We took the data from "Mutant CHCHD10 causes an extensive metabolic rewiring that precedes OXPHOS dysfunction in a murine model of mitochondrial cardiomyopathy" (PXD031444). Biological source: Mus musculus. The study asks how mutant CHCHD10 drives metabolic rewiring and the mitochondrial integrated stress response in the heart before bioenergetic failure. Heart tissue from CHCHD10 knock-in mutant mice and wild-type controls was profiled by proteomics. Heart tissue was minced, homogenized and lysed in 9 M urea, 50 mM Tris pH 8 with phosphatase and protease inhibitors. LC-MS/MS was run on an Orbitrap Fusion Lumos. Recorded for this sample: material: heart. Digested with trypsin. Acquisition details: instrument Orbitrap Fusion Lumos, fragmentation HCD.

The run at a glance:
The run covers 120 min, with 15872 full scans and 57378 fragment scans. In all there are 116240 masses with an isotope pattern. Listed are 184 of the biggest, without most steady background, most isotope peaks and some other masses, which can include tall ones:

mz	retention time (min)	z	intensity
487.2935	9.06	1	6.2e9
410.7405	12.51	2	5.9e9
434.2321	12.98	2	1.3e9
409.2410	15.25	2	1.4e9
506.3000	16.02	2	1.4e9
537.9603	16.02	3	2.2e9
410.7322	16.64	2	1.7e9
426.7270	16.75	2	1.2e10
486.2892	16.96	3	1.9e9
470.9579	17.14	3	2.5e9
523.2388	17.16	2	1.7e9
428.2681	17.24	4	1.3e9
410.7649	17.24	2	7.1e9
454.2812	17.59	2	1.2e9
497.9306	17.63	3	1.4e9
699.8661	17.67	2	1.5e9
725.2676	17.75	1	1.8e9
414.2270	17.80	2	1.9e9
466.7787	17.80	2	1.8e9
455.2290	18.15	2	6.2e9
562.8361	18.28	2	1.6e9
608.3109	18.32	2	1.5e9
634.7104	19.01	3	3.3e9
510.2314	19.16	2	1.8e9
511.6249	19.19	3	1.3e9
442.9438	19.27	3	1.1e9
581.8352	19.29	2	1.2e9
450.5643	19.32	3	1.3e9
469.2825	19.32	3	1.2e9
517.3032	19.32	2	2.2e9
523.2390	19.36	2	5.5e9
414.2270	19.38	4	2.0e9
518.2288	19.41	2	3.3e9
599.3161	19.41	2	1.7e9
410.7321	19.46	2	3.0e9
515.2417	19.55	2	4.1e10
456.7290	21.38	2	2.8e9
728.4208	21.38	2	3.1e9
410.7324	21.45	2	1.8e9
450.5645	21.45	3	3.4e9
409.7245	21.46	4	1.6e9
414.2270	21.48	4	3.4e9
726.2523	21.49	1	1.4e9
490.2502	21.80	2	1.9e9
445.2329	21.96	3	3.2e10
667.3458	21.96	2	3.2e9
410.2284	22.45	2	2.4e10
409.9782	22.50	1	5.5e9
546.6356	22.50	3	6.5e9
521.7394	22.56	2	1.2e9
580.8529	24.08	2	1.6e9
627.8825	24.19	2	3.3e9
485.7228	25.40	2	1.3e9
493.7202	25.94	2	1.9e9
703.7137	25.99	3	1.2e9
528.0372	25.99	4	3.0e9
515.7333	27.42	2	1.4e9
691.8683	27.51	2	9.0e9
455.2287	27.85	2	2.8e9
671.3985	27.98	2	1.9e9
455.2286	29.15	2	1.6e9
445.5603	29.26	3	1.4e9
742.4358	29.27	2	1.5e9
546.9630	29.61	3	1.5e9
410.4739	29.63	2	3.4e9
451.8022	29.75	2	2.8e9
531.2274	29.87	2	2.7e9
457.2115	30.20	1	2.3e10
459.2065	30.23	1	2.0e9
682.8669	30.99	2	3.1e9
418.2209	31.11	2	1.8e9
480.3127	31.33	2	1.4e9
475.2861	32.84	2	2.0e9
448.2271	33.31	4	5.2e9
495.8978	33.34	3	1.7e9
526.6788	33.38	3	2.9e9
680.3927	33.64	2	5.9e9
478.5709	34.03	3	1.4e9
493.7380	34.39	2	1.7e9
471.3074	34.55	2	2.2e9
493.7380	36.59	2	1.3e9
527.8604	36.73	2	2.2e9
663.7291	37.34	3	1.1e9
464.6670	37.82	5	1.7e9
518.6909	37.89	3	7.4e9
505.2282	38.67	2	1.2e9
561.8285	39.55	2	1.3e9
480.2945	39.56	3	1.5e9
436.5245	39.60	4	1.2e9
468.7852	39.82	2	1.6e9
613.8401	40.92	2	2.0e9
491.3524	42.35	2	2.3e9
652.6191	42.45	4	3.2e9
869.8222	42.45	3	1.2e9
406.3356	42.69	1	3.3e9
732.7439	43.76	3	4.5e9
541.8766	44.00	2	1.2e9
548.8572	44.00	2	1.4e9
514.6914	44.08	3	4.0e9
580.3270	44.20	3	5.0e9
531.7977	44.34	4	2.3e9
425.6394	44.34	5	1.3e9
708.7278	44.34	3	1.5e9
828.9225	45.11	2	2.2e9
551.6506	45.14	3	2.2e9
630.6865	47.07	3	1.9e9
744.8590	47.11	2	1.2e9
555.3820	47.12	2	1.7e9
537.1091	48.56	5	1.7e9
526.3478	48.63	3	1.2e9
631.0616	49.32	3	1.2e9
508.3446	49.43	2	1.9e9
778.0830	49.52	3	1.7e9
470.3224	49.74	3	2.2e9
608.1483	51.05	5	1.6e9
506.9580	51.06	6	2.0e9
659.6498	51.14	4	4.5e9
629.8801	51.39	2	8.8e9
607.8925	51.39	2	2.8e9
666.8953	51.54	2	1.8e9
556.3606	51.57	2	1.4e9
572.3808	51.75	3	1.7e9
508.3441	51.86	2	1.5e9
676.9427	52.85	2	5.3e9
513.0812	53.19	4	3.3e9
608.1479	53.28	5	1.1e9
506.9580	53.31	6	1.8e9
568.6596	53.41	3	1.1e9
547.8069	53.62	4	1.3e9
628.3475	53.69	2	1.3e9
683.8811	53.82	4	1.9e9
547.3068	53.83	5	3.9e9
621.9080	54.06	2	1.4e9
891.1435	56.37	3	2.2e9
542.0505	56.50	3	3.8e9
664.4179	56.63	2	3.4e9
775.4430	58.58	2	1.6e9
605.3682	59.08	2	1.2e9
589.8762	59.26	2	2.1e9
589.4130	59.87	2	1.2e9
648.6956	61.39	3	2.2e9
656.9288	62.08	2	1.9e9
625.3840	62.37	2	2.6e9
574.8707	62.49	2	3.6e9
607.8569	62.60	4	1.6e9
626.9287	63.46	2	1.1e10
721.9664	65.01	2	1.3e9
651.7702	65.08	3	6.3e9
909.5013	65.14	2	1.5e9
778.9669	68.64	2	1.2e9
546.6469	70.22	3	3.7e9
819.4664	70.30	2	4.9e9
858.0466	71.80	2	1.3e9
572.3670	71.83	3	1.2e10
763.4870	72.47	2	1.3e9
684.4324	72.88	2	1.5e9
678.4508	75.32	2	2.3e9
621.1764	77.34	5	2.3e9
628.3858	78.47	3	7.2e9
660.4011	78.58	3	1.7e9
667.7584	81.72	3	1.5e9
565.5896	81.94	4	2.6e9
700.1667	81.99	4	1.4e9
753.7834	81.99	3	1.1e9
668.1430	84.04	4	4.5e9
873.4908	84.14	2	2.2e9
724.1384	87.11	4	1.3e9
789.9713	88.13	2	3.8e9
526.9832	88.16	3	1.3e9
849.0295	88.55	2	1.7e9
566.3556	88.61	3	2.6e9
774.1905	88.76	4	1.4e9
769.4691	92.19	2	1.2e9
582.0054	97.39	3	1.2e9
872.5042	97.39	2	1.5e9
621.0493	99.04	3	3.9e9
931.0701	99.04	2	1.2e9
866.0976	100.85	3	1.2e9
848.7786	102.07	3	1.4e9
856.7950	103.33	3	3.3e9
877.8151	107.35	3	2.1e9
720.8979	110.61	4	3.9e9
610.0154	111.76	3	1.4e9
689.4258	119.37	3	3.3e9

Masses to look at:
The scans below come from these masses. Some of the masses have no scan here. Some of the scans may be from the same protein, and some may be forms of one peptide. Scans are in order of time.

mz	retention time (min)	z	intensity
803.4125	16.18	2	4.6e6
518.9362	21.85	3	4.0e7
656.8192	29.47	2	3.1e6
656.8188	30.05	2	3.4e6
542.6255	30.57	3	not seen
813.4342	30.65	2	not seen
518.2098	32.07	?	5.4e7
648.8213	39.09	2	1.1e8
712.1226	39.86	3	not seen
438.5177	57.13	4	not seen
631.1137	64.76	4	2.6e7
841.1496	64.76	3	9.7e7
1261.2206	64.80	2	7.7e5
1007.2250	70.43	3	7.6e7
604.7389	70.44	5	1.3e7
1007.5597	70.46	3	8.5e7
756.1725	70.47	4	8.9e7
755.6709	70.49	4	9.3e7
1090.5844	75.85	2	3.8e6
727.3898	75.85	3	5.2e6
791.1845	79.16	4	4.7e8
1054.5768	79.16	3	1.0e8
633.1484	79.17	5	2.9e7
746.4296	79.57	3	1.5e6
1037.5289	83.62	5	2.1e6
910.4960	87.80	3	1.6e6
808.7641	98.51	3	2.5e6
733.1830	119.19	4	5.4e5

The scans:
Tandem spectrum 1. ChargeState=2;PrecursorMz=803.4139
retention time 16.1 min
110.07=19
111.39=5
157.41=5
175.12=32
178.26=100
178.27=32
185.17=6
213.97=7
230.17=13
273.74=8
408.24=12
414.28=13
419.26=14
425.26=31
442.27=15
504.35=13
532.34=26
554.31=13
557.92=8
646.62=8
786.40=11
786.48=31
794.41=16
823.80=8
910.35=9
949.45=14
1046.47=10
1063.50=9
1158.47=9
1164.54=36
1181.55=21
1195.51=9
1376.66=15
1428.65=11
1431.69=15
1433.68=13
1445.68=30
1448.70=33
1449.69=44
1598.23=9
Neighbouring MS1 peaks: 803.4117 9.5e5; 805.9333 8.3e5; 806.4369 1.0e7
Identified fragments: 175.12 [y1 +R]; 425.26 [y3 +HI]; 554.31 [y4 +E]; 786.40 [y6 +TM]; 949.45 [y7 +Y]; 1063.50 [y8 +N]; 1164.54 [y9 +T]; 442.27 [b1 +[TMTpro]-H]; 1181.55 [b7]; 1431.69 [b9 +HI]; 408.24 [y3-NH3]; 1046.47 [y8-NH3]; 414.28 [a1]; 794.41 [precursor-H2O^2]; 110.07 [H immonium]
Candidate peptides:
- [TMTpro]-HTNYTMEHIR 50%
- [TMTpro]-HTNYTMEHLR 50%
Protein: Alpha-actinin-2 (Actn2, Q9JI91) (or a close relative)

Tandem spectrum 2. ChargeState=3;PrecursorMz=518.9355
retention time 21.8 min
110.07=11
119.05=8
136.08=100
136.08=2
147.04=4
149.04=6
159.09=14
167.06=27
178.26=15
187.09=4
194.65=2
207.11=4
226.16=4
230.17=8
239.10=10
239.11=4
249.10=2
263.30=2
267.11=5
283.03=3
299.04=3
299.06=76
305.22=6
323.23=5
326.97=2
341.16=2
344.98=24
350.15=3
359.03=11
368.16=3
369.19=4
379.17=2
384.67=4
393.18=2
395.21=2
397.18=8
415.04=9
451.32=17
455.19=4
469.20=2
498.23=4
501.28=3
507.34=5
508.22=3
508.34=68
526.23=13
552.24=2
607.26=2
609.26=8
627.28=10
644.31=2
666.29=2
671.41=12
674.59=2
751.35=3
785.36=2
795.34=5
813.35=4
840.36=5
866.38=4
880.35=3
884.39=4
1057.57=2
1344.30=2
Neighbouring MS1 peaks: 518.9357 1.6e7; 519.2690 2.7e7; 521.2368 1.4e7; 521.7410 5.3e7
Identified fragments: 451.32 [y1 +K[TMTpro]]; 226.16 [y1^2]; 508.34 [y2 +G]; 671.41 [y3 +Y]; 397.18 [b4]; 526.23 [b5 +E]; 627.28 [b6 +T]; 813.35 [b7 +W]; 884.39 [b8 +A]; 379.17 [b4-H2O]; 508.22 [b5-H2O]; 609.26 [b6-H2O]; 795.34 [b7-H2O]; 866.38 [b8-H2O]; 369.19 [a4]; 498.23 [a5]; 785.36 [a7]; 239.11 [int(TH)]; 249.10 [int(HE-H2O)]; 267.11 [int(HE)]; 350.15 [int(THE-H2O)]; 368.16 [int(THE)]; 455.19 [int(STHE)]; 469.20 [int(THET)]; 110.07 [H immonium]; 136.08 [Y immonium]; 159.09 [W immonium]; 305.22 [whole tag]
Candidate peptides:
- ASTHETWAYGK[TMTpro] 99%
Protein: Alpha-actinin-2 (Actn2, Q9JI91)

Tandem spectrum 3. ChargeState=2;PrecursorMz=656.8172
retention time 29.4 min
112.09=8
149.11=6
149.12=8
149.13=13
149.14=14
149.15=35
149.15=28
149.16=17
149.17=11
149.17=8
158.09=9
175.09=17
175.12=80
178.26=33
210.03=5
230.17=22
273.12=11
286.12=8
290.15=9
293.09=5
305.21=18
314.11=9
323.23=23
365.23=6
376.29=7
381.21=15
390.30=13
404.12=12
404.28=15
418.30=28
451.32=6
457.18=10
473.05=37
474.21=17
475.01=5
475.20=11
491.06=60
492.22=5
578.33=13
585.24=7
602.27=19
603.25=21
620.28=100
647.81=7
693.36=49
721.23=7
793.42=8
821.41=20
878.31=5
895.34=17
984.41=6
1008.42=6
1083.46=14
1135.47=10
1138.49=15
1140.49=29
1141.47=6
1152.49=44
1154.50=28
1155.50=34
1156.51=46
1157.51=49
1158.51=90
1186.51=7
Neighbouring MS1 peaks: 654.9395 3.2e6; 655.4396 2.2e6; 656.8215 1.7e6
Identified fragments: 175.12 [y1 +R]; 290.15 [y2 +D]; 492.22 [y3 +W[Oxidation]]; 620.28 [y4 +Q]; 895.34 [y6 +C[Carbamidomethyl]D]; 418.30 [b1 +[TMTpro]-I]; 578.33 [b2 +C[Carbamidomethyl]]; 693.36 [b3 +D]; 821.41 [b4 +Q]; 158.09 [y1-NH3]; 273.12 [y2-NH3]; 474.21 [y3-H2O]; 475.20 [y3-NH3]; 602.27 [y4-H2O]; 603.25 [y4-NH3]; 878.31 [y6-NH3]; 390.30 [a1]; 793.42 [a4]; 647.81 [precursor-H2O^2]; 404.12 [int(C[Carbamidomethyl]DQ)]; 112.09 [R-NH3 immonium]; 305.21 [whole tag]
Candidate peptides:
- [TMTpro]-IC[Carbamidomethyl]DQW[Oxidation]DR 90%
Protein: Alpha-actinin-2 (Actn2, Q9JI91)

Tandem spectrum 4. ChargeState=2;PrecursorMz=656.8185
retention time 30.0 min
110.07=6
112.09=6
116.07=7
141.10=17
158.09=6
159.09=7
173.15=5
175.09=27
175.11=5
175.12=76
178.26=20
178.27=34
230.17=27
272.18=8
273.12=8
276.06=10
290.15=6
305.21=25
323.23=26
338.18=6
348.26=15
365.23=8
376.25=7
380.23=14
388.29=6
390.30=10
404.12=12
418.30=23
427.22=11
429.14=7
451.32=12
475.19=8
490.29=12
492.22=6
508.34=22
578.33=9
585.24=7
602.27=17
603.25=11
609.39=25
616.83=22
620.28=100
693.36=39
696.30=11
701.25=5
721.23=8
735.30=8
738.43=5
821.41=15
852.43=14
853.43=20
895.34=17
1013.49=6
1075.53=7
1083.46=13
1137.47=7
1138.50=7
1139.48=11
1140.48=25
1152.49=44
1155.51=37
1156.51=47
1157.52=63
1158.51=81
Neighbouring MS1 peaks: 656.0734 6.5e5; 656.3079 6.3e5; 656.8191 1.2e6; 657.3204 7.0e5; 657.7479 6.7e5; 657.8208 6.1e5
The same precursor as scan 3. Shared peaks include that scan's b2, b3, b4, y1, y2, y3, y4 and y6.
Identified fragments: 175.12 [y1 +R]; 290.15 [y2 +D]; 492.22 [y3 +W[Oxidation]]; 620.28 [y4 +Q]; 735.30 [y5 +D]; 895.34 [y6 +C[Carbamidomethyl]]; 418.30 [b1 +[TMTpro]-I]; 578.33 [b2 +C[Carbamidomethyl]]; 693.36 [b3 +D]; 821.41 [b4 +Q]; 158.09 [y1-NH3]; 273.12 [y2-NH3]; 475.19 [y3-NH3]; 602.27 [y4-H2O]; 603.25 [y4-NH3]; 390.30 [a1]; 404.12 [int(C[Carbamidomethyl]DQ)]; 112.09 [R-NH3 immonium]; 159.09 [W immonium]; 305.21 [whole tag]
Candidate peptides:
- [TMTpro]-IC[Carbamidomethyl]DQW[Oxidation]DR 90%
Protein: Alpha-actinin-2 (Actn2, Q9JI91)

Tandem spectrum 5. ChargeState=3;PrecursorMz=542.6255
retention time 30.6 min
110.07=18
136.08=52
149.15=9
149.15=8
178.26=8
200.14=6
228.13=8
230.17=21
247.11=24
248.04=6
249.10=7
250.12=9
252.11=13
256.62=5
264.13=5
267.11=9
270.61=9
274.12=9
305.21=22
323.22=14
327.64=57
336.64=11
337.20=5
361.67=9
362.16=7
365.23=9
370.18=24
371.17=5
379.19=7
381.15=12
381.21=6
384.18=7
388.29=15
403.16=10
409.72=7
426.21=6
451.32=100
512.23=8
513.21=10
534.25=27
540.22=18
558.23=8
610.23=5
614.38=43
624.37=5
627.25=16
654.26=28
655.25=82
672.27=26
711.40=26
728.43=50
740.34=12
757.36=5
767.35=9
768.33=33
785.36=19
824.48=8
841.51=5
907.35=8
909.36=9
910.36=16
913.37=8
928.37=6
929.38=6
Identified fragments: 451.32 [y1 +K[TMTpro]]; 614.38 [y2 +Y]; 728.43 [y3 +N]; 841.51 [y4 +I]; 558.23 [b4]; 672.27 [b5 +N]; 336.64 [b5^2]; 785.36 [b6 +I]; 711.40 [y3-NH3]; 824.48 [y4-NH3]; 274.12 [b2-H2O]; 403.16 [b3-H2O]; 540.22 [b4-H2O]; 270.61 [b4-H2O^2]; 654.26 [b5-H2O]; 655.25 [b5-NH3]; 327.64 [b5-H2O^2]; 767.35 [b6-H2O]; 768.33 [b6-NH3]; 384.18 [b6-H2O^2]; 264.13 [a2]; 757.36 [a6]; 200.14 [int(NI-CO)]; 228.13 [int(NI)]; 249.10 [int(EH-H2O)]; 252.11 [int(HN)]; 267.11 [int(EH)]; 381.15 [int(EHN)]; 110.07 [H immonium]; 136.08 [Y immonium]; 305.21 [whole tag]
Candidate peptides:
- QYEHNIINYK[TMTpro] 99%
Protein: Alpha-actinin-2 (Actn2, Q9JI91)

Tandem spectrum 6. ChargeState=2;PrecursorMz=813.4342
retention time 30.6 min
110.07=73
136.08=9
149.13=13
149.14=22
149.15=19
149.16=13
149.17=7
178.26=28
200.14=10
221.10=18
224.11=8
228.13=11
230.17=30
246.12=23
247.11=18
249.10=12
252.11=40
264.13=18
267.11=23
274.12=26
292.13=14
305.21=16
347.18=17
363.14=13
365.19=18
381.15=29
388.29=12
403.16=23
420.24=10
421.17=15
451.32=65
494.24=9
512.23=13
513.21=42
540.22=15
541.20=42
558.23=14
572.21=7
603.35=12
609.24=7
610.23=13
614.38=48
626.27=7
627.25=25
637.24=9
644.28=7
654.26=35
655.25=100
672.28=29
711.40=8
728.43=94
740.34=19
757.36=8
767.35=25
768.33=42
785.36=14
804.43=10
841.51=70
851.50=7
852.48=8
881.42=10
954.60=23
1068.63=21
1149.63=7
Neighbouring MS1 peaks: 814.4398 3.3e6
Same neutral mass as scan 5, in a different charge state and at about the same time. The peaks in common include scan 5's b4, b5, b6, y1, y2, y3 and y4.
Identified fragments: 451.32 [y1 +K[TMTpro]]; 614.38 [y2 +Y]; 728.43 [y3 +N]; 841.51 [y4 +I]; 954.60 [y5 +I]; 1068.63 [y6 +N]; 603.35 [y7^2 +H]; 292.13 [b2 +QY]; 421.17 [b3 +E]; 558.23 [b4 +H]; 672.28 [b5 +N]; 785.36 [b6 +I]; 711.40 [y3-NH3]; 274.12 [b2-H2O]; 403.16 [b3-H2O]; 540.22 [b4-H2O]; 541.20 [b4-NH3]; 654.26 [b5-H2O]; 655.25 [b5-NH3]; 767.35 [b6-H2O]; 768.33 [b6-NH3]; 881.42 [b7-NH3]; 264.13 [a2]; 644.28 [a5]; 757.36 [a6]; 804.43 [precursor-H2O^2]; 200.14 [int(NI-CO)]; 224.11 [int(HN-CO)]; 228.13 [int(NI)]; 249.10 [int(EH-H2O)]; 252.11 [int(HN)]; 267.11 [int(EH)]; 363.14 [int(EHN-H2O)]; 365.19 [int(HNI)]; 381.15 [int(EHN)]; 494.24 [int(EHNI)]; 110.07 [H immonium]; 136.08 [Y immonium]; 305.21 [whole tag]
Candidate peptides:
- QYEHNIINYK[TMTpro] 99%
Protein: Alpha-actinin-2 (Actn2, Q9JI91)

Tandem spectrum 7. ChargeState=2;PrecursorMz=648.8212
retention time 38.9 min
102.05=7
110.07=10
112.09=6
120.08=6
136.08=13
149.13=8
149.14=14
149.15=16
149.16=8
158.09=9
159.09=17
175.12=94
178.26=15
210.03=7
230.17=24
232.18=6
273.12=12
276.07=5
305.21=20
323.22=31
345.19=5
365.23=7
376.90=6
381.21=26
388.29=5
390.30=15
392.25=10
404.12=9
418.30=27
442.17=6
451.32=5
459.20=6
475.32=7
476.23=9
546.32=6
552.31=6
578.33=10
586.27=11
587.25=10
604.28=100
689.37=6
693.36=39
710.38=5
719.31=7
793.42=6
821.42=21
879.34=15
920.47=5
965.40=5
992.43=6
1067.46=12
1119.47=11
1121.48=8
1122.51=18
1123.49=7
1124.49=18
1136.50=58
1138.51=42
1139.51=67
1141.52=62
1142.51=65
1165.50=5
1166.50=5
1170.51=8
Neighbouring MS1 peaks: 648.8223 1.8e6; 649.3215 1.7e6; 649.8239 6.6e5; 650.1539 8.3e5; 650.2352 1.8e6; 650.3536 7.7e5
Compared with scan 3, this peptide measures about 15.99 Da lighter. The peaks in common include that scan's b1, b2, b3, b4 and y1. Moved by the same mass: scan 3's y3 to 476.23, y4 to 604.28, y6 to 879.34.
Identified fragments: 175.12 [y1 +R]; 476.23 [y3 +WD]; 604.28 [y4 +Q]; 719.31 [y5 +D]; 879.34 [y6 +C[Carbamidomethyl]]; 418.30 [b1 +[TMTpro]-I]; 578.33 [b2 +C[Carbamidomethyl]]; 693.36 [b3 +D]; 821.42 [b4 +Q]; 158.09 [y1-NH3]; 273.12 [y2-NH3]; 459.20 [y3-NH3]; 586.27 [y4-H2O]; 587.25 [y4-NH3]; 390.30 [a1]; 793.42 [a4]; 404.12 [int(C[Carbamidomethyl]DQ)]; 112.09 [R-NH3 immonium]; 159.09 [W immonium]; 305.21 [whole tag]
Candidate peptides:
- [TMTpro]-IC[Carbamidomethyl]DQWDR 99%
Protein: Alpha-actinin-2 (Actn2, Q9JI91)

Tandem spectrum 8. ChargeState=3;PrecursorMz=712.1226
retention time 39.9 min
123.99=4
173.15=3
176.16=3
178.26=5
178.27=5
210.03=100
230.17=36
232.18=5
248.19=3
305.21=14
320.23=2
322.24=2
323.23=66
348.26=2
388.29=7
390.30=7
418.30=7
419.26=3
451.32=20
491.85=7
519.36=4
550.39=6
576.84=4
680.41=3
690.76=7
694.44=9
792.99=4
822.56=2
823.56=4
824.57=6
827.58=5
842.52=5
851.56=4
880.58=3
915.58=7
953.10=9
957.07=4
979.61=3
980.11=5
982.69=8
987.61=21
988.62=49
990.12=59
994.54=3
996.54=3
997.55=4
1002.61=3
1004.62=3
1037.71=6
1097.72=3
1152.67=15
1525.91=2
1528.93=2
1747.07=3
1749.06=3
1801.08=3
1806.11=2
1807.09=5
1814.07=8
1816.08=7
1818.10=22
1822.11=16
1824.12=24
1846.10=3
Identified fragments: 451.32 [y1 +K[TMTpro]]; 550.39 [y2 +V]; 982.69 [y3 +K[TMTpro]]; 491.85 [y3^2]; 1097.72 [y4 +D]; 419.26 [b1 +[TMTpro]-N]; 851.56 [b2 +K[TMTpro]]; 1152.67 [b4 +WD]; 576.84 [b4^2]; 792.99 [b5^2 +K[TMTpro]]; 842.52 [b6^2 +V]; 823.56 [a2]; 305.21 [whole tag]
Candidate peptides:
- [TMTpro]-NK[TMTpro]WDK[TMTpro]VK[TMTpro] 90%
Protein: Alpha-actinin-2 (Actn2, Q9JI91)

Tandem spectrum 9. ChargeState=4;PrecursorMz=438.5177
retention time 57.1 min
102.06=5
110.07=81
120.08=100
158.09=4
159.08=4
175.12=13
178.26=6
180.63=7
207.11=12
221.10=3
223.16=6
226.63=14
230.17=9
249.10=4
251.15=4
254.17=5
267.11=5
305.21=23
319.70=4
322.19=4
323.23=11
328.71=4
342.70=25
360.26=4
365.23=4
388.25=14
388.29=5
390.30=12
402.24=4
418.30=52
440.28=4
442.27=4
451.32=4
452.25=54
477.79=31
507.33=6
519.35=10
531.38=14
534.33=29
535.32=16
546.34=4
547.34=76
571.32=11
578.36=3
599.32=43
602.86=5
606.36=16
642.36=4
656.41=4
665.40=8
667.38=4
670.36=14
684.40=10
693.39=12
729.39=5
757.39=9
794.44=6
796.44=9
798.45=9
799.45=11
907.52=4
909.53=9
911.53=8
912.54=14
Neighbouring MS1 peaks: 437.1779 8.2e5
Identified fragments: 175.12 [y1 +R]; 322.19 [y2 +F]; 442.27 [y4^2 +EK[TMTpro]]; 477.79 [y5^2 +A]; 534.33 [y6^2 +L]; 602.86 [y7^2 +H]; 402.24 [y7^3]; 667.38 [y8^2 +E]; 418.30 [b1 +[TMTpro]-L]; 547.34 [b2 +E]; 684.40 [b3 +H]; 342.70 [b3^2]; 158.09 [y1-NH3]; 390.30 [a1]; 519.35 [a2]; 656.41 [a3]; 223.16 [int(HL-CO)]; 249.10 [int(EH-H2O)]; 251.15 [int(HL)]; 267.11 [int(EH)]; 102.06 [E immonium]; 110.07 [H immonium]; 120.08 [F immonium]; 305.21 [whole tag]
Candidate peptides:
- [TMTpro]-LEHLAEK[TMTpro]FR 99%
Protein: Alpha-actinin-2 (Actn2, Q9JI91)

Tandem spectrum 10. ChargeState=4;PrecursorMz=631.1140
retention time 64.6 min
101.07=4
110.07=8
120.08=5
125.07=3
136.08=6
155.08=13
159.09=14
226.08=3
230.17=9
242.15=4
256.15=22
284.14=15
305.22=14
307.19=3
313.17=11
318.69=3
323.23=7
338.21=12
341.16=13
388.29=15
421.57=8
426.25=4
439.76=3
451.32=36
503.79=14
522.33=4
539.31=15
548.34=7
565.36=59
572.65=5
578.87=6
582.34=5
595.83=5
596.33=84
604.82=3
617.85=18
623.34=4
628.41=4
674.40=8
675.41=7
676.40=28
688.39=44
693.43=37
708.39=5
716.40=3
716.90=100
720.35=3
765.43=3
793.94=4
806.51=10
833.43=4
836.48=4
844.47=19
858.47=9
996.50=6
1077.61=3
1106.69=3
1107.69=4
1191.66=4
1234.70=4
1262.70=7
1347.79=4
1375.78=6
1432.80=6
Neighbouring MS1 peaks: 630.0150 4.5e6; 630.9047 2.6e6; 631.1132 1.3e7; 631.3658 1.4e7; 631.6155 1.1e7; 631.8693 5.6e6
Identified fragments: 451.32 [y1 +K[TMTpro]]; 565.36 [y2 +N]; 693.43 [y3 +Q]; 806.51 [y4 +I]; 439.76 [b5^2]; 503.79 [b6^2 +Q]; 1077.61 [b7 +A]; 539.31 [b7^2]; 1191.66 [b8 +N]; 596.33 [b8^2]; 1262.70 [b9 +A]; 1375.78 [b10 +I]; 688.39 [b10^2]; 1432.80 [b11 +G]; 716.90 [b11^2]; 765.43 [b12^2 +P]; 858.47 [b13^2 +W]; 548.34 [y2-NH3]; 675.41 [y3-H2O]; 676.40 [y3-NH3]; 623.34 [b9-NH3^2]; 708.39 [b11-NH3^2]; 1234.70 [a9]; 1347.79 [a10]; 155.08 [int(GP)]; 242.15 [int(IQ)]; 256.15 [int(PW-CO)]; 284.14 [int(PW)]; 341.16 [int(GPW)]; 101.07 [Q immonium]; 120.08 [F immonium]; 159.09 [W immonium]; 305.22 [whole tag]
Candidate peptides:
- [TMTpro]-RQFAAQANAIGPWIQNK[TMTpro] 99%
Protein: Alpha-actinin-2 (Actn2, Q9JI91)

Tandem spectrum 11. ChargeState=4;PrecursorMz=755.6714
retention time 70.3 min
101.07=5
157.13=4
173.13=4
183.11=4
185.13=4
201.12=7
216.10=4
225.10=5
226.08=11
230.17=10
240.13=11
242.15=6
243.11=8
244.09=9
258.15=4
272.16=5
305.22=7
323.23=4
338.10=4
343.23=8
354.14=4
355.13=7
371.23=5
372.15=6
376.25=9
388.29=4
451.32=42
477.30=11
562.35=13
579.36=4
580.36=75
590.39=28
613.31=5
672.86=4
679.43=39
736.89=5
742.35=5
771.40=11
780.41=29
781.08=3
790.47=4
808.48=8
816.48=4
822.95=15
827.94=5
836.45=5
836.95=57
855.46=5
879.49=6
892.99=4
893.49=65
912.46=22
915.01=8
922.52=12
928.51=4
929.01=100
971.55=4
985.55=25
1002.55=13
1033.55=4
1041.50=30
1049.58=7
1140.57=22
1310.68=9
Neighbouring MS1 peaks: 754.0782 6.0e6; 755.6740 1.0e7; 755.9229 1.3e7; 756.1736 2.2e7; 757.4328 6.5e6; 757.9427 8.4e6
Identified fragments: 451.32 [y1 +K[TMTpro]]; 580.36 [y2 +E]; 679.43 [y3 +V]; 808.48 [y4 +E]; 922.52 [y5 +N]; 376.25 [b1 +[TMTpro]-A]; 477.30 [b2 +T]; 590.39 [b3 +L]; 816.48 [b5 +PE]; 1002.55 [b7 +AD]; 672.86 [b10^2 +GER]; 736.89 [b11^2 +Q]; 780.41 [b12^2 +S]; 836.95 [b13^2 +I]; 893.49 [b14^2 +L]; 929.01 [b15^2 +A]; 985.55 [b16^2 +I]; 1049.58 [b17^2 +Q]; 562.35 [y2-H2O]; 790.47 [y4-H2O]; 1033.55 [y6-NH3]; 771.40 [b12-H2O^2]; 827.94 [b13-H2O^2]; 157.13 [int(LA-CO)]; 173.13 [int(SI-CO)]; 183.11 [int(SI-H2O)]; 185.13 [int(LA)]; 201.12 [int(SI)]; 216.10 [int(QS)]; 226.08 [int(NE-H2O)]; 242.15 [int(IQ)]; 243.11 [int(QN)]; 244.09 [int(NE)]; 354.14 [int(QNE-H2O)]; 372.15 [int(QNE)]; 101.07 [Q immonium]; 305.22 [whole tag]
Candidate peptides:
- [TMTpro]-ATLPEADGERQSILAIQNEVEK[TMTpro] 99%
Protein: Alpha-actinin-2 (Actn2, Q9JI91)

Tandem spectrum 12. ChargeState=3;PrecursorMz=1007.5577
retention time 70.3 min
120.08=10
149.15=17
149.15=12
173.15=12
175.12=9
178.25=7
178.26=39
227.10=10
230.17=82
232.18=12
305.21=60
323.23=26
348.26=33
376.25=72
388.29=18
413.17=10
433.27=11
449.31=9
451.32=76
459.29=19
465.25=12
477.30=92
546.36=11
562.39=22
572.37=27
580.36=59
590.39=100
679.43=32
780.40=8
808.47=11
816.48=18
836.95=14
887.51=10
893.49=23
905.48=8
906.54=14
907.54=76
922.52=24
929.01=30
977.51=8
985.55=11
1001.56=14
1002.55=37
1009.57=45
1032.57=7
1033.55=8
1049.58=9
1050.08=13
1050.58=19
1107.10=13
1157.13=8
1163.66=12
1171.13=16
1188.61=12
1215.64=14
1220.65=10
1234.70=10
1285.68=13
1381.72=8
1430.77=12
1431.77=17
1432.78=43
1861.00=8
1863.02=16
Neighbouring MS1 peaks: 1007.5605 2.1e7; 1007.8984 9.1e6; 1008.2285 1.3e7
Identified fragments: 451.32 [y1 +K[TMTpro]]; 580.36 [y2 +E]; 679.43 [y3 +V]; 808.47 [y4 +E]; 922.52 [y5 +N]; 1050.58 [y6 +Q]; 1163.66 [y7 +I]; 1234.70 [y8 +A]; 1009.57 [y15^2]; 1215.64 [y19^2]; 376.25 [b1 +[TMTpro]-A]; 477.30 [b2 +T]; 590.39 [b3 +L]; 816.48 [b5 +PE]; 887.51 [b6 +A]; 1002.55 [b7 +D]; 1188.61 [b9 +GE]; 780.40 [b12^2 +RQS]; 836.95 [b13^2 +I]; 893.49 [b14^2 +L]; 929.01 [b15^2 +A]; 985.55 [b16^2 +I]; 1049.58 [b17^2 +Q]; 1171.13 [b19^2 +NE]; 1220.65 [b20^2 +V]; 905.48 [y5-NH3]; 1032.57 [y6-H2O]; 1033.55 [y6-NH3]; 459.29 [b2-H2O]; 572.37 [b3-H2O]; 348.26 [a1]; 449.31 [a2]; 562.39 [a3]; 1001.56 [precursor-NH3^3]; 227.10 [int(PE)]; 413.17 [int(PEAD)]; 305.21 [whole tag]; 1050.08 [b17^2 iso1]
Candidate peptides:
- [TMTpro]-ATLPEADGERQSILAIQNEVEK[TMTpro] isolated at M+1 99%
Protein: Alpha-actinin-2 (Actn2, Q9JI91)

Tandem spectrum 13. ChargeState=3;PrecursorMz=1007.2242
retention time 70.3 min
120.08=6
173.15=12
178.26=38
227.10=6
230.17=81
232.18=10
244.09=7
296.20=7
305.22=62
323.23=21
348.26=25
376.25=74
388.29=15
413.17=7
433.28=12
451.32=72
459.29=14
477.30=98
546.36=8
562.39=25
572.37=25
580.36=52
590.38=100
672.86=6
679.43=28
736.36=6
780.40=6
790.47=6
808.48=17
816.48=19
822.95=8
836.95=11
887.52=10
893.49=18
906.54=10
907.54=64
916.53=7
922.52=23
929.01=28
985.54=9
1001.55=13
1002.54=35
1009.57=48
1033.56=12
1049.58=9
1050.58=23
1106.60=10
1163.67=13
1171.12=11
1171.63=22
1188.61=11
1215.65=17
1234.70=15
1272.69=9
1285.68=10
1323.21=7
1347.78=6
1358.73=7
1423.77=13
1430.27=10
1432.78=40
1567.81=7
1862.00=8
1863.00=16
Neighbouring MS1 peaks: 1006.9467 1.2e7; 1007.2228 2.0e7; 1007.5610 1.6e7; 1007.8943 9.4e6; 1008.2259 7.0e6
The same neutral mass as scan 11, at another charge and at about the same time. Shared peaks include scan 11's b15^2, b16^2, b17^2, y1, y2, y3, y4 and y5.
Identified fragments: 451.32 [y1 +K[TMTpro]]; 580.36 [y2 +E]; 679.43 [y3 +V]; 808.48 [y4 +E]; 922.52 [y5 +N]; 1050.58 [y6 +Q]; 1163.67 [y7 +I]; 1234.70 [y8 +A]; 1347.78 [y9 +L]; 916.53 [y13^2]; 1009.57 [y15^2 +GE]; 1215.65 [y19^2]; 376.25 [b1 +[TMTpro]-A]; 477.30 [b2 +T]; 590.38 [b3 +L]; 816.48 [b5 +PE]; 887.52 [b6 +A]; 1002.54 [b7 +D]; 1188.61 [b9 +GE]; 672.86 [b10^2 +R]; 780.40 [b12^2 +QS]; 836.95 [b13^2 +I]; 893.49 [b14^2 +L]; 929.01 [b15^2 +A]; 985.54 [b16^2 +I]; 1049.58 [b17^2 +Q]; 1106.60 [b18^2 +N]; 1171.12 [b19^2 +E]; 790.47 [y4-H2O]; 1033.56 [y6-NH3]; 459.29 [b2-H2O]; 572.37 [b3-H2O]; 348.26 [a1]; 562.39 [a3]; 1001.55 [precursor-NH3^3]; 227.10 [int(PE)]; 244.09 [int(NE)]; 413.17 [int(PEAD)]; 305.22 [whole tag]; 1171.63 [b19^2 iso1]
Candidate peptides:
- [TMTpro]-ATLPEADGERQSILAIQNEVEK[TMTpro] 99%
Protein: Alpha-actinin-2 (Actn2, Q9JI91)

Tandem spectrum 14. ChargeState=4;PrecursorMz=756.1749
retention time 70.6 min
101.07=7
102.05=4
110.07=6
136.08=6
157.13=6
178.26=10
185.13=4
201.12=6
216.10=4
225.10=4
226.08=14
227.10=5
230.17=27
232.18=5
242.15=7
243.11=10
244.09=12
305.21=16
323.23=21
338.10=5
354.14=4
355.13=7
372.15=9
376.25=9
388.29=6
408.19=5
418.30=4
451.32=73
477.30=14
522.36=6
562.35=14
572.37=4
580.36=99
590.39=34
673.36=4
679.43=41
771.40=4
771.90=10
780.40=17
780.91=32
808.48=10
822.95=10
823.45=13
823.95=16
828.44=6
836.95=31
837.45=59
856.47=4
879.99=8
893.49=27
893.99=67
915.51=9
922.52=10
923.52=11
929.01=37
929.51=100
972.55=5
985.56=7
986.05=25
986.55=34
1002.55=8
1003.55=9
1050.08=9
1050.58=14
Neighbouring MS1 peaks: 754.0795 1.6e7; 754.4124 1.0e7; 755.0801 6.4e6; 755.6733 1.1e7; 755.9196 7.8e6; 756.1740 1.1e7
Identified fragments: 451.32 [y1 +K[TMTpro]]; 580.36 [y2 +E]; 679.43 [y3 +V]; 808.48 [y4 +E]; 922.52 [y5 +N]; 1050.58 [y6 +Q]; 376.25 [b1 +[TMTpro]-A]; 477.30 [b2 +T]; 590.39 [b3 +L]; 1002.55 [b7]; 780.40 [b12^2]; 836.95 [b13^2 +I]; 893.49 [b14^2 +L]; 929.01 [b15^2 +A]; 985.56 [b16^2 +I]; 562.35 [y2-H2O]; 972.55 [y14-NH3^2]; 572.37 [b3-H2O]; 771.40 [b12-H2O^2]; 771.90 [b12-NH3^2]; 828.44 [b13-NH3^2]; 157.13 [int(LA-CO)]; 185.13 [int(LA)]; 201.12 [int(SI)]; 216.10 [int(QS)]; 226.08 [int(NE-H2O)]; 227.10 [int(PE)]; 242.15 [int(IQ)]; 243.11 [int(QN)]; 244.09 [int(NE)]; 354.14 [int(QNE-H2O)]; 372.15 [int(QNE)]; 101.07 [Q immonium]; 102.05 [E immonium]; 305.21 [whole tag]; 780.91 [b12^2 iso1]; 837.45 [b13^2 iso1]; 893.99 [b14^2 iso1]; 923.52 [y5 iso1]; 929.51 [b15^2 iso1]; 986.05 [b16^2 iso1]; 986.55 [b16^2 iso2]; 1003.55 [b7 iso1]
Candidate peptides:
- [TMTpro]-ATLPEADGERQSILAIQNEVEK[TMTpro] isolated at M+2 99%
Protein: Alpha-actinin-2 (Actn2, Q9JI91)

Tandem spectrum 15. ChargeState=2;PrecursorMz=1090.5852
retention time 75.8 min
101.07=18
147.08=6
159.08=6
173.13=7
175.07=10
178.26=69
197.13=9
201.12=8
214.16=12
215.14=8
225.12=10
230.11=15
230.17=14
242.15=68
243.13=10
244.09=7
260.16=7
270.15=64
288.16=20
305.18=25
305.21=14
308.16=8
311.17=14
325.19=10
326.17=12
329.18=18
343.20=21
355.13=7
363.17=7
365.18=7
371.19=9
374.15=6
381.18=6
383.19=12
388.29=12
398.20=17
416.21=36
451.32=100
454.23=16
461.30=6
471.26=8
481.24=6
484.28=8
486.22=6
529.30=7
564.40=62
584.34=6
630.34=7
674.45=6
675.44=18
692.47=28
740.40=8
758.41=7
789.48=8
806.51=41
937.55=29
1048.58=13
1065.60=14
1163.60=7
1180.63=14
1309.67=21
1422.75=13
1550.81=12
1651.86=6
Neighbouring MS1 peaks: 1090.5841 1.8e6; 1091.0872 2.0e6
Identified fragments: 451.32 [y1 +K[TMTpro]]; 564.40 [y2 +L]; 692.47 [y3 +Q]; 806.51 [y4 +N]; 937.55 [y5 +M]; 1065.60 [y6 +Q]; 1180.63 [y7 +D]; 1309.67 [y8 +E]; 1422.75 [y9 +L]; 1550.81 [y11 +GA]; 1651.86 [y12 +T]; 175.07 [b2 +SS]; 288.16 [b3 +I]; 416.21 [b4 +Q]; 529.30 [b5 +I]; 630.34 [b6 +T]; 758.41 [b8 +GA]; 675.44 [y3-NH3]; 789.48 [y4-NH3]; 1048.58 [y6-NH3]; 1163.60 [y7-NH3]; 270.15 [b3-H2O]; 398.20 [b4-H2O]; 740.40 [b8-H2O]; 147.08 [a2]; 260.16 [a3]; 159.08 [int(TG)]; 173.13 [int(SI-CO)]; 197.13 [int(IT-H2O)]; 201.12 [int(SI)]; 214.16 [int(IQ-CO)]; 215.14 [int(IT)]; 225.12 [int(LE-H2O)]; 230.11 [int(TGA)]; 242.15 [int(IQ)]; 243.13 [int(LE)]; 244.09 [int(DQ)]; 311.17 [int(SIQ-H2O)]; 325.19 [int(QIT-H2O)]; 329.18 [int(SIQ)]; 343.20 [int(QIT)]; 371.19 [int(GALE)]; 374.15 [int(QMN)]; 486.22 [int(LEDQ)]; 101.07 [Q immonium]; 305.21 [whole tag]
Candidate peptides:
- SSIQITGALEDQMNQLK[TMTpro] 99%
Protein: Alpha-actinin-2 (Actn2, Q9JI91)

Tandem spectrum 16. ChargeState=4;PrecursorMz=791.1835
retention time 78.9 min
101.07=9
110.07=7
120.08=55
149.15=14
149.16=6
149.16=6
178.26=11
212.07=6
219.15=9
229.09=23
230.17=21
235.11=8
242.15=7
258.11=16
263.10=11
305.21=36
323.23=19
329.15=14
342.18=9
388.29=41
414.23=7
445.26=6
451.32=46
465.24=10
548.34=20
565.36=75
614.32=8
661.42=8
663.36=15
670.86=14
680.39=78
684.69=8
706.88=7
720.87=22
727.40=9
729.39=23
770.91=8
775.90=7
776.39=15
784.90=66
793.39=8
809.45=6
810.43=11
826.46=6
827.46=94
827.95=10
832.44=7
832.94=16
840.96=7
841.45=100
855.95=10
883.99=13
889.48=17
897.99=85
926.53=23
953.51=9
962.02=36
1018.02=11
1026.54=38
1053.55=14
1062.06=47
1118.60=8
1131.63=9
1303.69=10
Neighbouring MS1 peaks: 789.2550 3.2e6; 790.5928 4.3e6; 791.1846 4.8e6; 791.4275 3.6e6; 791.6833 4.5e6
Identified fragments: 451.32 [y1 +K[TMTpro]]; 565.36 [y2 +N]; 680.39 [y3 +D]; 827.46 [y4 +F]; 414.23 [y4^2]; 926.53 [y5 +V]; 229.09 [b2 +NN]; 342.18 [b3 +I]; 445.26 [b5^2 +DK[TMTpro]]; 1131.63 [b7 +LE]; 1303.69 [b9 +GD]; 720.87 [b10^2 +H]; 784.90 [b11^2 +Q]; 841.45 [b12^2 +L]; 897.99 [b13^2 +I]; 962.02 [b14^2 +Q]; 1026.54 [b15^2 +E]; 684.69 [b15^3]; 1062.06 [b16^2 +A]; 1118.60 [b17^2 +L]; 548.34 [y2-NH3]; 663.36 [y3-NH3]; 809.45 [y4-H2O]; 810.43 [y4-NH3]; 212.07 [b2-NH3]; 775.90 [b11-H2O^2]; 776.39 [b11-NH3^2]; 832.44 [b12-H2O^2]; 832.94 [b12-NH3^2]; 889.48 [b13-NH3^2]; 953.51 [b14-NH3^2]; 1018.02 [b15-NH3^2]; 1053.55 [b16-NH3^2]; 235.11 [int(FD-CO)]; 242.15 [int(QL)]; 258.11 [int(QE)]; 263.10 [int(FD)]; 329.15 [int(QEA)]; 661.42 [int(IDK[TMTpro])]; 101.07 [Q immonium]; 110.07 [H immonium]; 120.08 [F immonium]; 305.21 [whole tag]
Candidate peptides:
- NNIDK[TMTpro]LEGDHQLIQEALVFDNK[TMTpro] 99%
Protein: Alpha-actinin-2 (Actn2, Q9JI91)

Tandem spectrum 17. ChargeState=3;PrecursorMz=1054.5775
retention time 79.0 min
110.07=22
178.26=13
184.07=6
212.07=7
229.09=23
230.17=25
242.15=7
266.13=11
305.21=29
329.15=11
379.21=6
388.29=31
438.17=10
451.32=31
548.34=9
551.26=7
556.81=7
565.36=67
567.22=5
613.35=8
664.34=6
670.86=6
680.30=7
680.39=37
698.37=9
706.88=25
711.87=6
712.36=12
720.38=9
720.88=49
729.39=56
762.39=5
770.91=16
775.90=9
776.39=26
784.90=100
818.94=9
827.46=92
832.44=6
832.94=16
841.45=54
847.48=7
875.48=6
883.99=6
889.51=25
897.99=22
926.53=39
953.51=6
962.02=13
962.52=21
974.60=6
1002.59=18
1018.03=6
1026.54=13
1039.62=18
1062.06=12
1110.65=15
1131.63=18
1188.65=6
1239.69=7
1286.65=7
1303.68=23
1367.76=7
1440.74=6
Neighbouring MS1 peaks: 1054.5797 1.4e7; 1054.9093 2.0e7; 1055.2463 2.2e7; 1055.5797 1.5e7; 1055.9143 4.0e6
The same neutral mass as scan 16, at another charge and at about the same time. The peaks in common include that scan's b14^2, b15^2, b16^2, y1, y2, y3, y4 and y5.
Identified fragments: 451.32 [y1 +K[TMTpro]]; 565.36 [y2 +N]; 680.39 [y3 +D]; 827.46 [y4 +F]; 926.53 [y5 +V]; 1039.62 [y6 +L]; 1110.65 [y7 +A]; 1239.69 [y8 +E]; 1367.76 [y9 +Q]; 229.09 [b2 +NN]; 889.51 [b5 +IDK[TMTpro]]; 1002.59 [b6 +L]; 1131.63 [b7 +E]; 1188.65 [b8 +G]; 1303.68 [b9 +D]; 1440.74 [b10 +H]; 720.88 [b10^2]; 784.90 [b11^2 +Q]; 841.45 [b12^2 +L]; 897.99 [b13^2 +I]; 962.02 [b14^2 +Q]; 1026.54 [b15^2 +E]; 1062.06 [b16^2 +A]; 548.34 [y2-NH3]; 212.07 [b2-NH3]; 1286.65 [b9-NH3]; 711.87 [b10-H2O^2]; 712.36 [b10-NH3^2]; 775.90 [b11-H2O^2]; 776.39 [b11-NH3^2]; 832.44 [b12-H2O^2]; 832.94 [b12-NH3^2]; 953.51 [b14-NH3^2]; 1018.03 [b15-NH3^2]; 974.60 [a6]; 242.15 [int(QL)]; 266.13 [int(HQ)]; 329.15 [int(QEA)]; 379.21 [int(HQL)]; 438.17 [int(GDHQ)]; 110.07 [H immonium]; 305.21 [whole tag]; 962.52 [b14^2 iso1]
Candidate peptides:
- NNIDK[TMTpro]LEGDHQLIQEALVFDNK[TMTpro] 99%
Protein: Alpha-actinin-2 (Actn2, Q9JI91)

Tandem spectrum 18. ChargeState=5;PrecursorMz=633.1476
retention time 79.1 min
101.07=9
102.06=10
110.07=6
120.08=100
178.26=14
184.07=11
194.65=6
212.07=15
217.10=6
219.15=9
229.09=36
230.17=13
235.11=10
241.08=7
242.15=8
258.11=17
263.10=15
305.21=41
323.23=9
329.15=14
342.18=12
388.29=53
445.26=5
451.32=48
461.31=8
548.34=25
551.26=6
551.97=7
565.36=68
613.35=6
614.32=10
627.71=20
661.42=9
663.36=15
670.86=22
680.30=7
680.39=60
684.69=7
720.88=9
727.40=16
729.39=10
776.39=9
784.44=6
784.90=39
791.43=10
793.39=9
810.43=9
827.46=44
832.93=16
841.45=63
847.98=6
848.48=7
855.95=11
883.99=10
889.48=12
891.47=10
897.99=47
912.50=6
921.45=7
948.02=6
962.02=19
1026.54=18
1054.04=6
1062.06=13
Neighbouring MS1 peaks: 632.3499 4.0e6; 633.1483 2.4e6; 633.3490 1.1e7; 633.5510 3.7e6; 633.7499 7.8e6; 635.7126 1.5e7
Same neutral mass as scan 16, in a different charge state and at about the same time. The peaks in common include scan 16's b14^2, b15^2, b15^3, b16^2, y1, y2, y3 and y4.
Identified fragments: 451.32 [y1 +K[TMTpro]]; 565.36 [y2 +N]; 680.39 [y3 +D]; 827.46 [y4 +F]; 229.09 [b2 +NN]; 342.18 [b3 +I]; 445.26 [b5^2 +DK[TMTpro]]; 720.88 [b10^2]; 784.90 [b11^2 +Q]; 841.45 [b12^2 +L]; 897.99 [b13^2 +I]; 962.02 [b14^2 +Q]; 1026.54 [b15^2 +E]; 684.69 [b15^3]; 1062.06 [b16^2 +A]; 548.34 [y2-NH3]; 663.36 [y3-NH3]; 810.43 [y4-NH3]; 212.07 [b2-NH3]; 776.39 [b11-NH3^2]; 832.93 [b12-NH3^2]; 889.48 [b13-NH3^2]; 235.11 [int(FD-CO)]; 242.15 [int(QL)]; 258.11 [int(QE)]; 263.10 [int(FD)]; 329.15 [int(QEA)]; 661.42 [int(IDK[TMTpro])]; 101.07 [Q immonium]; 102.06 [E immonium]; 110.07 [H immonium]; 120.08 [F immonium]; 305.21 [whole tag]
Candidate peptides:
- NNIDK[TMTpro]LEGDHQLIQEALVFDNK[TMTpro] 99%
Protein: Alpha-actinin-2 (Actn2, Q9JI91)

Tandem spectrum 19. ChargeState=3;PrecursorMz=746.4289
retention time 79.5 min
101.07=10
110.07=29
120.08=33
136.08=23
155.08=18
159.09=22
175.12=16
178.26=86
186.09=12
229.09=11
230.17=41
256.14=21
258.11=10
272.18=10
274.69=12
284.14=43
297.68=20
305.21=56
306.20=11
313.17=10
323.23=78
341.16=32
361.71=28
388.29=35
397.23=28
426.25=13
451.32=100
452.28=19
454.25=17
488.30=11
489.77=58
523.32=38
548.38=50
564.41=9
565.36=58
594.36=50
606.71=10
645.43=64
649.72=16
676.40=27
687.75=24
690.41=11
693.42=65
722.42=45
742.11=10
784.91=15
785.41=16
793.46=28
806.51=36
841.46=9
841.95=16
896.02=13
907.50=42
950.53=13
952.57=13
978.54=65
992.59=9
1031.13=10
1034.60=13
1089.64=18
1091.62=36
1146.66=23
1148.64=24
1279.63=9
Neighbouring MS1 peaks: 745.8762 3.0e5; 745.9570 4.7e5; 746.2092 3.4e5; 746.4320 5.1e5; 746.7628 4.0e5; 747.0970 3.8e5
Relative to scan 10, this peptide measures about 284.16 Da lighter. Recurring here: scan 10's y1, y2, y3 and y4. Shifted by that mass: scan 10's b7 to 793.46 (b5 here), b8 to 907.50 (b6 here), b9 to 978.54 (b7 here), b10 to 1091.62 (b8 here), b11 to 1148.64 (b9 here).
Identified fragments: 451.32 [y1 +K[TMTpro]]; 565.36 [y2 +N]; 693.42 [y3 +Q]; 806.51 [y4 +I]; 992.59 [y5 +W]; 1089.64 [y6 +P]; 1146.66 [y7 +G]; 452.28 [b1 +[TMTpro]-F]; 523.32 [b2 +A]; 594.36 [b3 +A]; 722.42 [b4 +Q]; 793.46 [b5 +A]; 907.50 [b6 +N]; 978.54 [b7 +A]; 1091.62 [b8 +I]; 1148.64 [b9 +G]; 676.40 [y3-NH3]; 155.08 [int(GP)]; 186.09 [int(AN)]; 256.14 [int(PW-CO)]; 284.14 [int(PW)]; 341.16 [int(GPW)]; 101.07 [Q immonium]; 120.08 [F immonium]; 159.09 [W immonium]; 305.21 [whole tag]
Candidate peptides:
- [TMTpro]-FAAQANAIGPWIQNK[TMTpro] 99%
Protein: Alpha-actinin-2 (Actn2, Q9JI91)

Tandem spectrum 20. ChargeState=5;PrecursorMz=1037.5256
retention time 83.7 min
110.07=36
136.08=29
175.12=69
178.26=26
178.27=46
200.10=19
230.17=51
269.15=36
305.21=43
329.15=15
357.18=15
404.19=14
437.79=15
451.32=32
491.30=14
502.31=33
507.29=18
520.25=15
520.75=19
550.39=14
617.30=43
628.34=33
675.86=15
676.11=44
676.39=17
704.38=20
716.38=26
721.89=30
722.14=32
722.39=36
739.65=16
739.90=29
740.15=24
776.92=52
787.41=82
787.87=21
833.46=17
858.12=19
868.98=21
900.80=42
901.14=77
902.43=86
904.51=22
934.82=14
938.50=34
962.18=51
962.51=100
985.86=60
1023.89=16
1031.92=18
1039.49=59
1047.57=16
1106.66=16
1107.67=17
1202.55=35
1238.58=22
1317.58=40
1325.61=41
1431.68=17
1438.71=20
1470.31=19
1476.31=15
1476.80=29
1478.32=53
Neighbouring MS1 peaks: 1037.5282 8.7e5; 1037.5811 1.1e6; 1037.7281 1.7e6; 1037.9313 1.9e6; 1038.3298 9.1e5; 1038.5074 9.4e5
Identified fragments: 175.12 [y1 +R]; 404.19 [y3 +ND]; 617.30 [y5 +NV]; 787.41 [y7 +AV]; 902.43 [y8 +D]; 1039.49 [y9 +H]; 520.25 [y9^2]; 1202.55 [y10 +Y]; 1317.58 [y11 +D]; 437.79 [b2^2 +[TMTpro]-K[TMTpro]H]; 502.31 [b3^2 +E]; 776.92 [b8^2]; 833.46 [b9^2 +L]; 868.98 [b10^2 +A]; 858.12 [b17^3]; 900.80 [b18^3 +Q]; 938.50 [b19^3 +I]; 962.18 [b20^3 +A]; 985.86 [b21^3 +A]; 200.10 [int(AQ)]; 329.15 [int(AQE)]; 357.18 [int(VEQ)]; 110.07 [H immonium]; 136.08 [Y immonium]; 305.21 [whole tag]; 520.75 [y9^2 iso1]; 901.14 [b18^3 iso1]; 962.51 [b20^3 iso1]
Candidate peptides:
- [TMTpro]-K[TMTpro]HEAFESDLAAHQDRVEQIAAIAQELN[Deamidated]ELDYHDAVNVNDR 15%
- [TMTpro]-K[TMTpro]HEAFESDLAAHQ[Deamidated]DRVEQIAAIAQELNELDYHDAVNVNDR 5%
- [TMTpro]-K[TMTpro]HEAFESDLAAHQDRVEQ[Deamidated]IAAIAQELNELDYHDAVNVNDR 5%
- [TMTpro]-K[TMTpro]HEAFESDLAAHQDRVEQIAAIAQ[Deamidated]ELNELDYHDAVNVNDR 5%
Protein: Alpha-actinin-2 (Actn2, Q9JI91), if the peptide is right

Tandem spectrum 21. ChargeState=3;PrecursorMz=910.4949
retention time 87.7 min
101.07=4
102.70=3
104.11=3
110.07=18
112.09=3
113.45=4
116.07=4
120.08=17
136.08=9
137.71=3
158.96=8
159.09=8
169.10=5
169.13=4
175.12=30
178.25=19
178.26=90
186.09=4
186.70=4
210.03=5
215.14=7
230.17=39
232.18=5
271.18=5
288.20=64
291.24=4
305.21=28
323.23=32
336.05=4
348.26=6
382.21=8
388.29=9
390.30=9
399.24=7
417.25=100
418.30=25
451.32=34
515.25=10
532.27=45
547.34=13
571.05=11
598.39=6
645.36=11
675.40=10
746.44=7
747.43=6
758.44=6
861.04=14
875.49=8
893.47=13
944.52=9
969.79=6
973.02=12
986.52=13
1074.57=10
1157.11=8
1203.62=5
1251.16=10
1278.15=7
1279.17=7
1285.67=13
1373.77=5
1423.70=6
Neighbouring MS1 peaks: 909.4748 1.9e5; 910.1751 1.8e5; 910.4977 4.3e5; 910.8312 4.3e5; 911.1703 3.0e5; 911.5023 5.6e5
Identified fragments: 175.12 [y1 +R]; 288.20 [y2 +I]; 417.25 [y3 +E]; 532.27 [y4 +N[Deamidated]]; 645.36 [y5 +L]; 758.44 [y6 +L]; 944.52 [y7 +W]; 418.30 [b1 +[TMTpro]-L]; 547.34 [b2 +E]; 675.40 [b3 +Q]; 746.44 [b4 +A]; 875.49 [b5 +E]; 893.47 [b10^2]; 986.52 [b11^2 +W]; 1157.11 [b14^2 +LLN[Deamidated]]; 271.18 [y2-NH3]; 399.24 [y3-H2O]; 515.25 [y4-NH3]; 390.30 [a1]; 101.07 [Q immonium]; 112.09 [R-NH3 immonium]; 136.08 [Y immonium]; 159.09 [W immonium]; 305.21 [whole tag]
Candidate peptides:
- [TMTpro]-LEQAEK[TMTpro]GYEEWLLN[Deamidated]EIR 99%
Protein: Alpha-actinin-2 (Actn2, Q9JI91) (or a close relative)

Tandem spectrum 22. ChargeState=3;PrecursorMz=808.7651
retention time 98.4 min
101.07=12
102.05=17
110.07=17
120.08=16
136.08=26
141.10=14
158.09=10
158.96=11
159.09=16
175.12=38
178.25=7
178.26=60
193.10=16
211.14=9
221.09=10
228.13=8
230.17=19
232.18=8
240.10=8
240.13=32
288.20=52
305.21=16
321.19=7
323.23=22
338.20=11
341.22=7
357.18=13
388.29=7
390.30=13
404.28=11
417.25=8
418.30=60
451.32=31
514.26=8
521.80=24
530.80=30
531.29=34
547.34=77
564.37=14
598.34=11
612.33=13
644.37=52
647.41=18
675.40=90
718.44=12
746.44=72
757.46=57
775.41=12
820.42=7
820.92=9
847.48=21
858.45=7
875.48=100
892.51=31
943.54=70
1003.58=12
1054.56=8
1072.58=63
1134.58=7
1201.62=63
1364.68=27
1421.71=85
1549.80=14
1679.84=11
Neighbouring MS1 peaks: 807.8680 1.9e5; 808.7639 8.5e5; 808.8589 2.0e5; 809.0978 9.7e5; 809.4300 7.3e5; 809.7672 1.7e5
Relative to scan 21, the neutral mass is about 305.19 Da lighter. The peaks in common include scan 21's y1, y2 and y3.
Identified fragments: 175.12 [y1 +R]; 288.20 [y2 +I]; 417.25 [y3 +E]; 531.29 [y4 +N]; 644.37 [y5 +L]; 757.46 [y6 +L]; 943.54 [y7 +W]; 1072.58 [y8 +E]; 1201.62 [y9 +E]; 1364.68 [y10 +Y]; 1421.71 [y11 +G]; 1003.58 [b6]; 530.80 [b7^2 +G]; 612.33 [b8^2 +Y]; 158.09 [y1-NH3]; 514.26 [y4-NH3]; 1054.56 [y8-H2O]; 521.80 [b7-H2O^2]; 193.10 [int(GY-CO)]; 221.09 [int(GY)]; 228.13 [int(LN)]; 341.22 [int(LLN)]; 357.18 [int(LNE)]; 101.07 [Q immonium]; 102.05 [E immonium]; 136.08 [Y immonium]; 159.09 [W immonium]; 305.21 [whole tag]
Candidate peptides:
- LEQAEK[TMTpro]GYEEWLLNEIR 99%
Protein: Alpha-actinin-2 (Actn2, Q9JI91) (or a close relative)

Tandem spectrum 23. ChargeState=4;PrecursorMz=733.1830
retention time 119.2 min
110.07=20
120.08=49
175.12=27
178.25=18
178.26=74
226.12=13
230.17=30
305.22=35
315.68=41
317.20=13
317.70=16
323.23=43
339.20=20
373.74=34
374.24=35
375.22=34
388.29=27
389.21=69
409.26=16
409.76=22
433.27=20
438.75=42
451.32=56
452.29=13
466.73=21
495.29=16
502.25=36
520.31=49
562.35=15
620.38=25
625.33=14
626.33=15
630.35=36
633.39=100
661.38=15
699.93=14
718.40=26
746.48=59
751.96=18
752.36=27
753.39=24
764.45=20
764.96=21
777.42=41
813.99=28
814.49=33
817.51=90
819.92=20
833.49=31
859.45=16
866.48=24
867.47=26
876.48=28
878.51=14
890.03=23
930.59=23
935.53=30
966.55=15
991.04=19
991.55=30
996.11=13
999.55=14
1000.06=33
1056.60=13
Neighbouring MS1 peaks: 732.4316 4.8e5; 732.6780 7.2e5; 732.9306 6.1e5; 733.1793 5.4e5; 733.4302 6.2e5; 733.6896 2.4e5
Identified fragments: 175.12 [y1 +R]; 625.33 [y5]; 753.39 [y6 +Q]; 866.48 [y7 +I]; 433.27 [b1 +[TMTpro]-Q]; 520.31 [b2 +S]; 633.39 [b3 +I]; 746.48 [b4 +L]; 817.51 [b5 +A]; 930.59 [b6 +I]; 305.22 [whole tag]; 626.33 [y5 iso1]
Candidate peptides:
- [TMTpro]-QSILAIQNEVEK[TMTpro]VIQSYSIR isolated at M+3 90%
- [TMTpro]-QSILAIQN[Deamidated]EVEK[TMTpro]VIQSYSIR isolated at M+2 5%
Protein: Alpha-actinin-2 (Actn2, Q9JI91)

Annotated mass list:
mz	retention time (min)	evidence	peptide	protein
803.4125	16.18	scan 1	[TMTpro]-HTNYTMEHIR (I or L uncertain)	Actn2 (or a close relative)
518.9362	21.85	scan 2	ASTHETWAYGK[TMTpro]	Actn2
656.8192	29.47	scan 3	[TMTpro]-IC[Carbamidomethyl]DQW[Oxidation]DR	Actn2
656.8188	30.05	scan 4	[TMTpro]-IC[Carbamidomethyl]DQW[Oxidation]DR	Actn2
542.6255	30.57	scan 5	QYEHNIINYK[TMTpro]	Actn2
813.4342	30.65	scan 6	QYEHNIINYK[TMTpro]	Actn2
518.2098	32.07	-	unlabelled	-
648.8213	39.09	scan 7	[TMTpro]-IC[Carbamidomethyl]DQWDR	Actn2
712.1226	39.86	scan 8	[TMTpro]-NK[TMTpro]WDK[TMTpro]VK[TMTpro]	Actn2
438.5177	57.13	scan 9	[TMTpro]-LEHLAEK[TMTpro]FR	Actn2
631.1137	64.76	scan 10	[TMTpro]-RQFAAQANAIGPWIQNK[TMTpro]	Actn2
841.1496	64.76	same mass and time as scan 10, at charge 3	[TMTpro]-RQFAAQANAIGPWIQNK[TMTpro]	Actn2
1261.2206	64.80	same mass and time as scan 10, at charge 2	[TMTpro]-RQFAAQANAIGPWIQNK[TMTpro]	Actn2
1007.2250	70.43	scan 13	[TMTpro]-ATLPEADGERQSILAIQNEVEK[TMTpro]	Actn2
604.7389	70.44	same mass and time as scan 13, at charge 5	[TMTpro]-ATLPEADGERQSILAIQNEVEK[TMTpro]	Actn2
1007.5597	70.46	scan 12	[TMTpro]-ATLPEADGERQSILAIQNEVEK[TMTpro] isolated at M+1	Actn2
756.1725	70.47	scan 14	[TMTpro]-ATLPEADGERQSILAIQNEVEK[TMTpro] isolated at M+2	Actn2
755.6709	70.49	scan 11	[TMTpro]-ATLPEADGERQSILAIQNEVEK[TMTpro]	Actn2
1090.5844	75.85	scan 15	SSIQITGALEDQMNQLK[TMTpro]	Actn2
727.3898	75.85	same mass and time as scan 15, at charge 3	SSIQITGALEDQMNQLK[TMTpro]	Actn2
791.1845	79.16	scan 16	NNIDK[TMTpro]LEGDHQLIQEALVFDNK[TMTpro]	Actn2
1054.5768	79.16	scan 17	NNIDK[TMTpro]LEGDHQLIQEALVFDNK[TMTpro]	Actn2
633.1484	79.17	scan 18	NNIDK[TMTpro]LEGDHQLIQEALVFDNK[TMTpro]	Actn2
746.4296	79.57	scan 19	[TMTpro]-FAAQANAIGPWIQNK[TMTpro]	Actn2
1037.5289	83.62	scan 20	[TMTpro]-K[TMTpro]HEAFESDLAAHQDRVEQIAAIAQELN[Deamidated]ELDYHDAVNVNDR (only a guess)	Actn2, if the peptide is right
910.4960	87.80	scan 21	[TMTpro]-LEQAEK[TMTpro]GYEEWLLN[Deamidated]EIR	Actn2 (or a close relative)
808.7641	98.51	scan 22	LEQAEK[TMTpro]GYEEWLLNEIR	Actn2 (or a close relative)
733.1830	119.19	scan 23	[TMTpro]-QSILAIQNEVEK[TMTpro]VIQSYSIR isolated at M+3	Actn2

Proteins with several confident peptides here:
- Scans 1, 2, 3, 4, 5, 6, 7, 8, 9, 10, 11, 12, 13, 14, 15, 16, 17, 18, 19, 21, 22 and 23: 13 peptides of Alpha-actinin-2 (Actn2, Q9JI91). These scans cover residues 378-394, 399-407, 410-420, 486-492, 563-592, 609-615, 640-656 and 663-721 of its 894 residues. 2 of the peptides could also come from a close relative. Scan 20 may belong here too.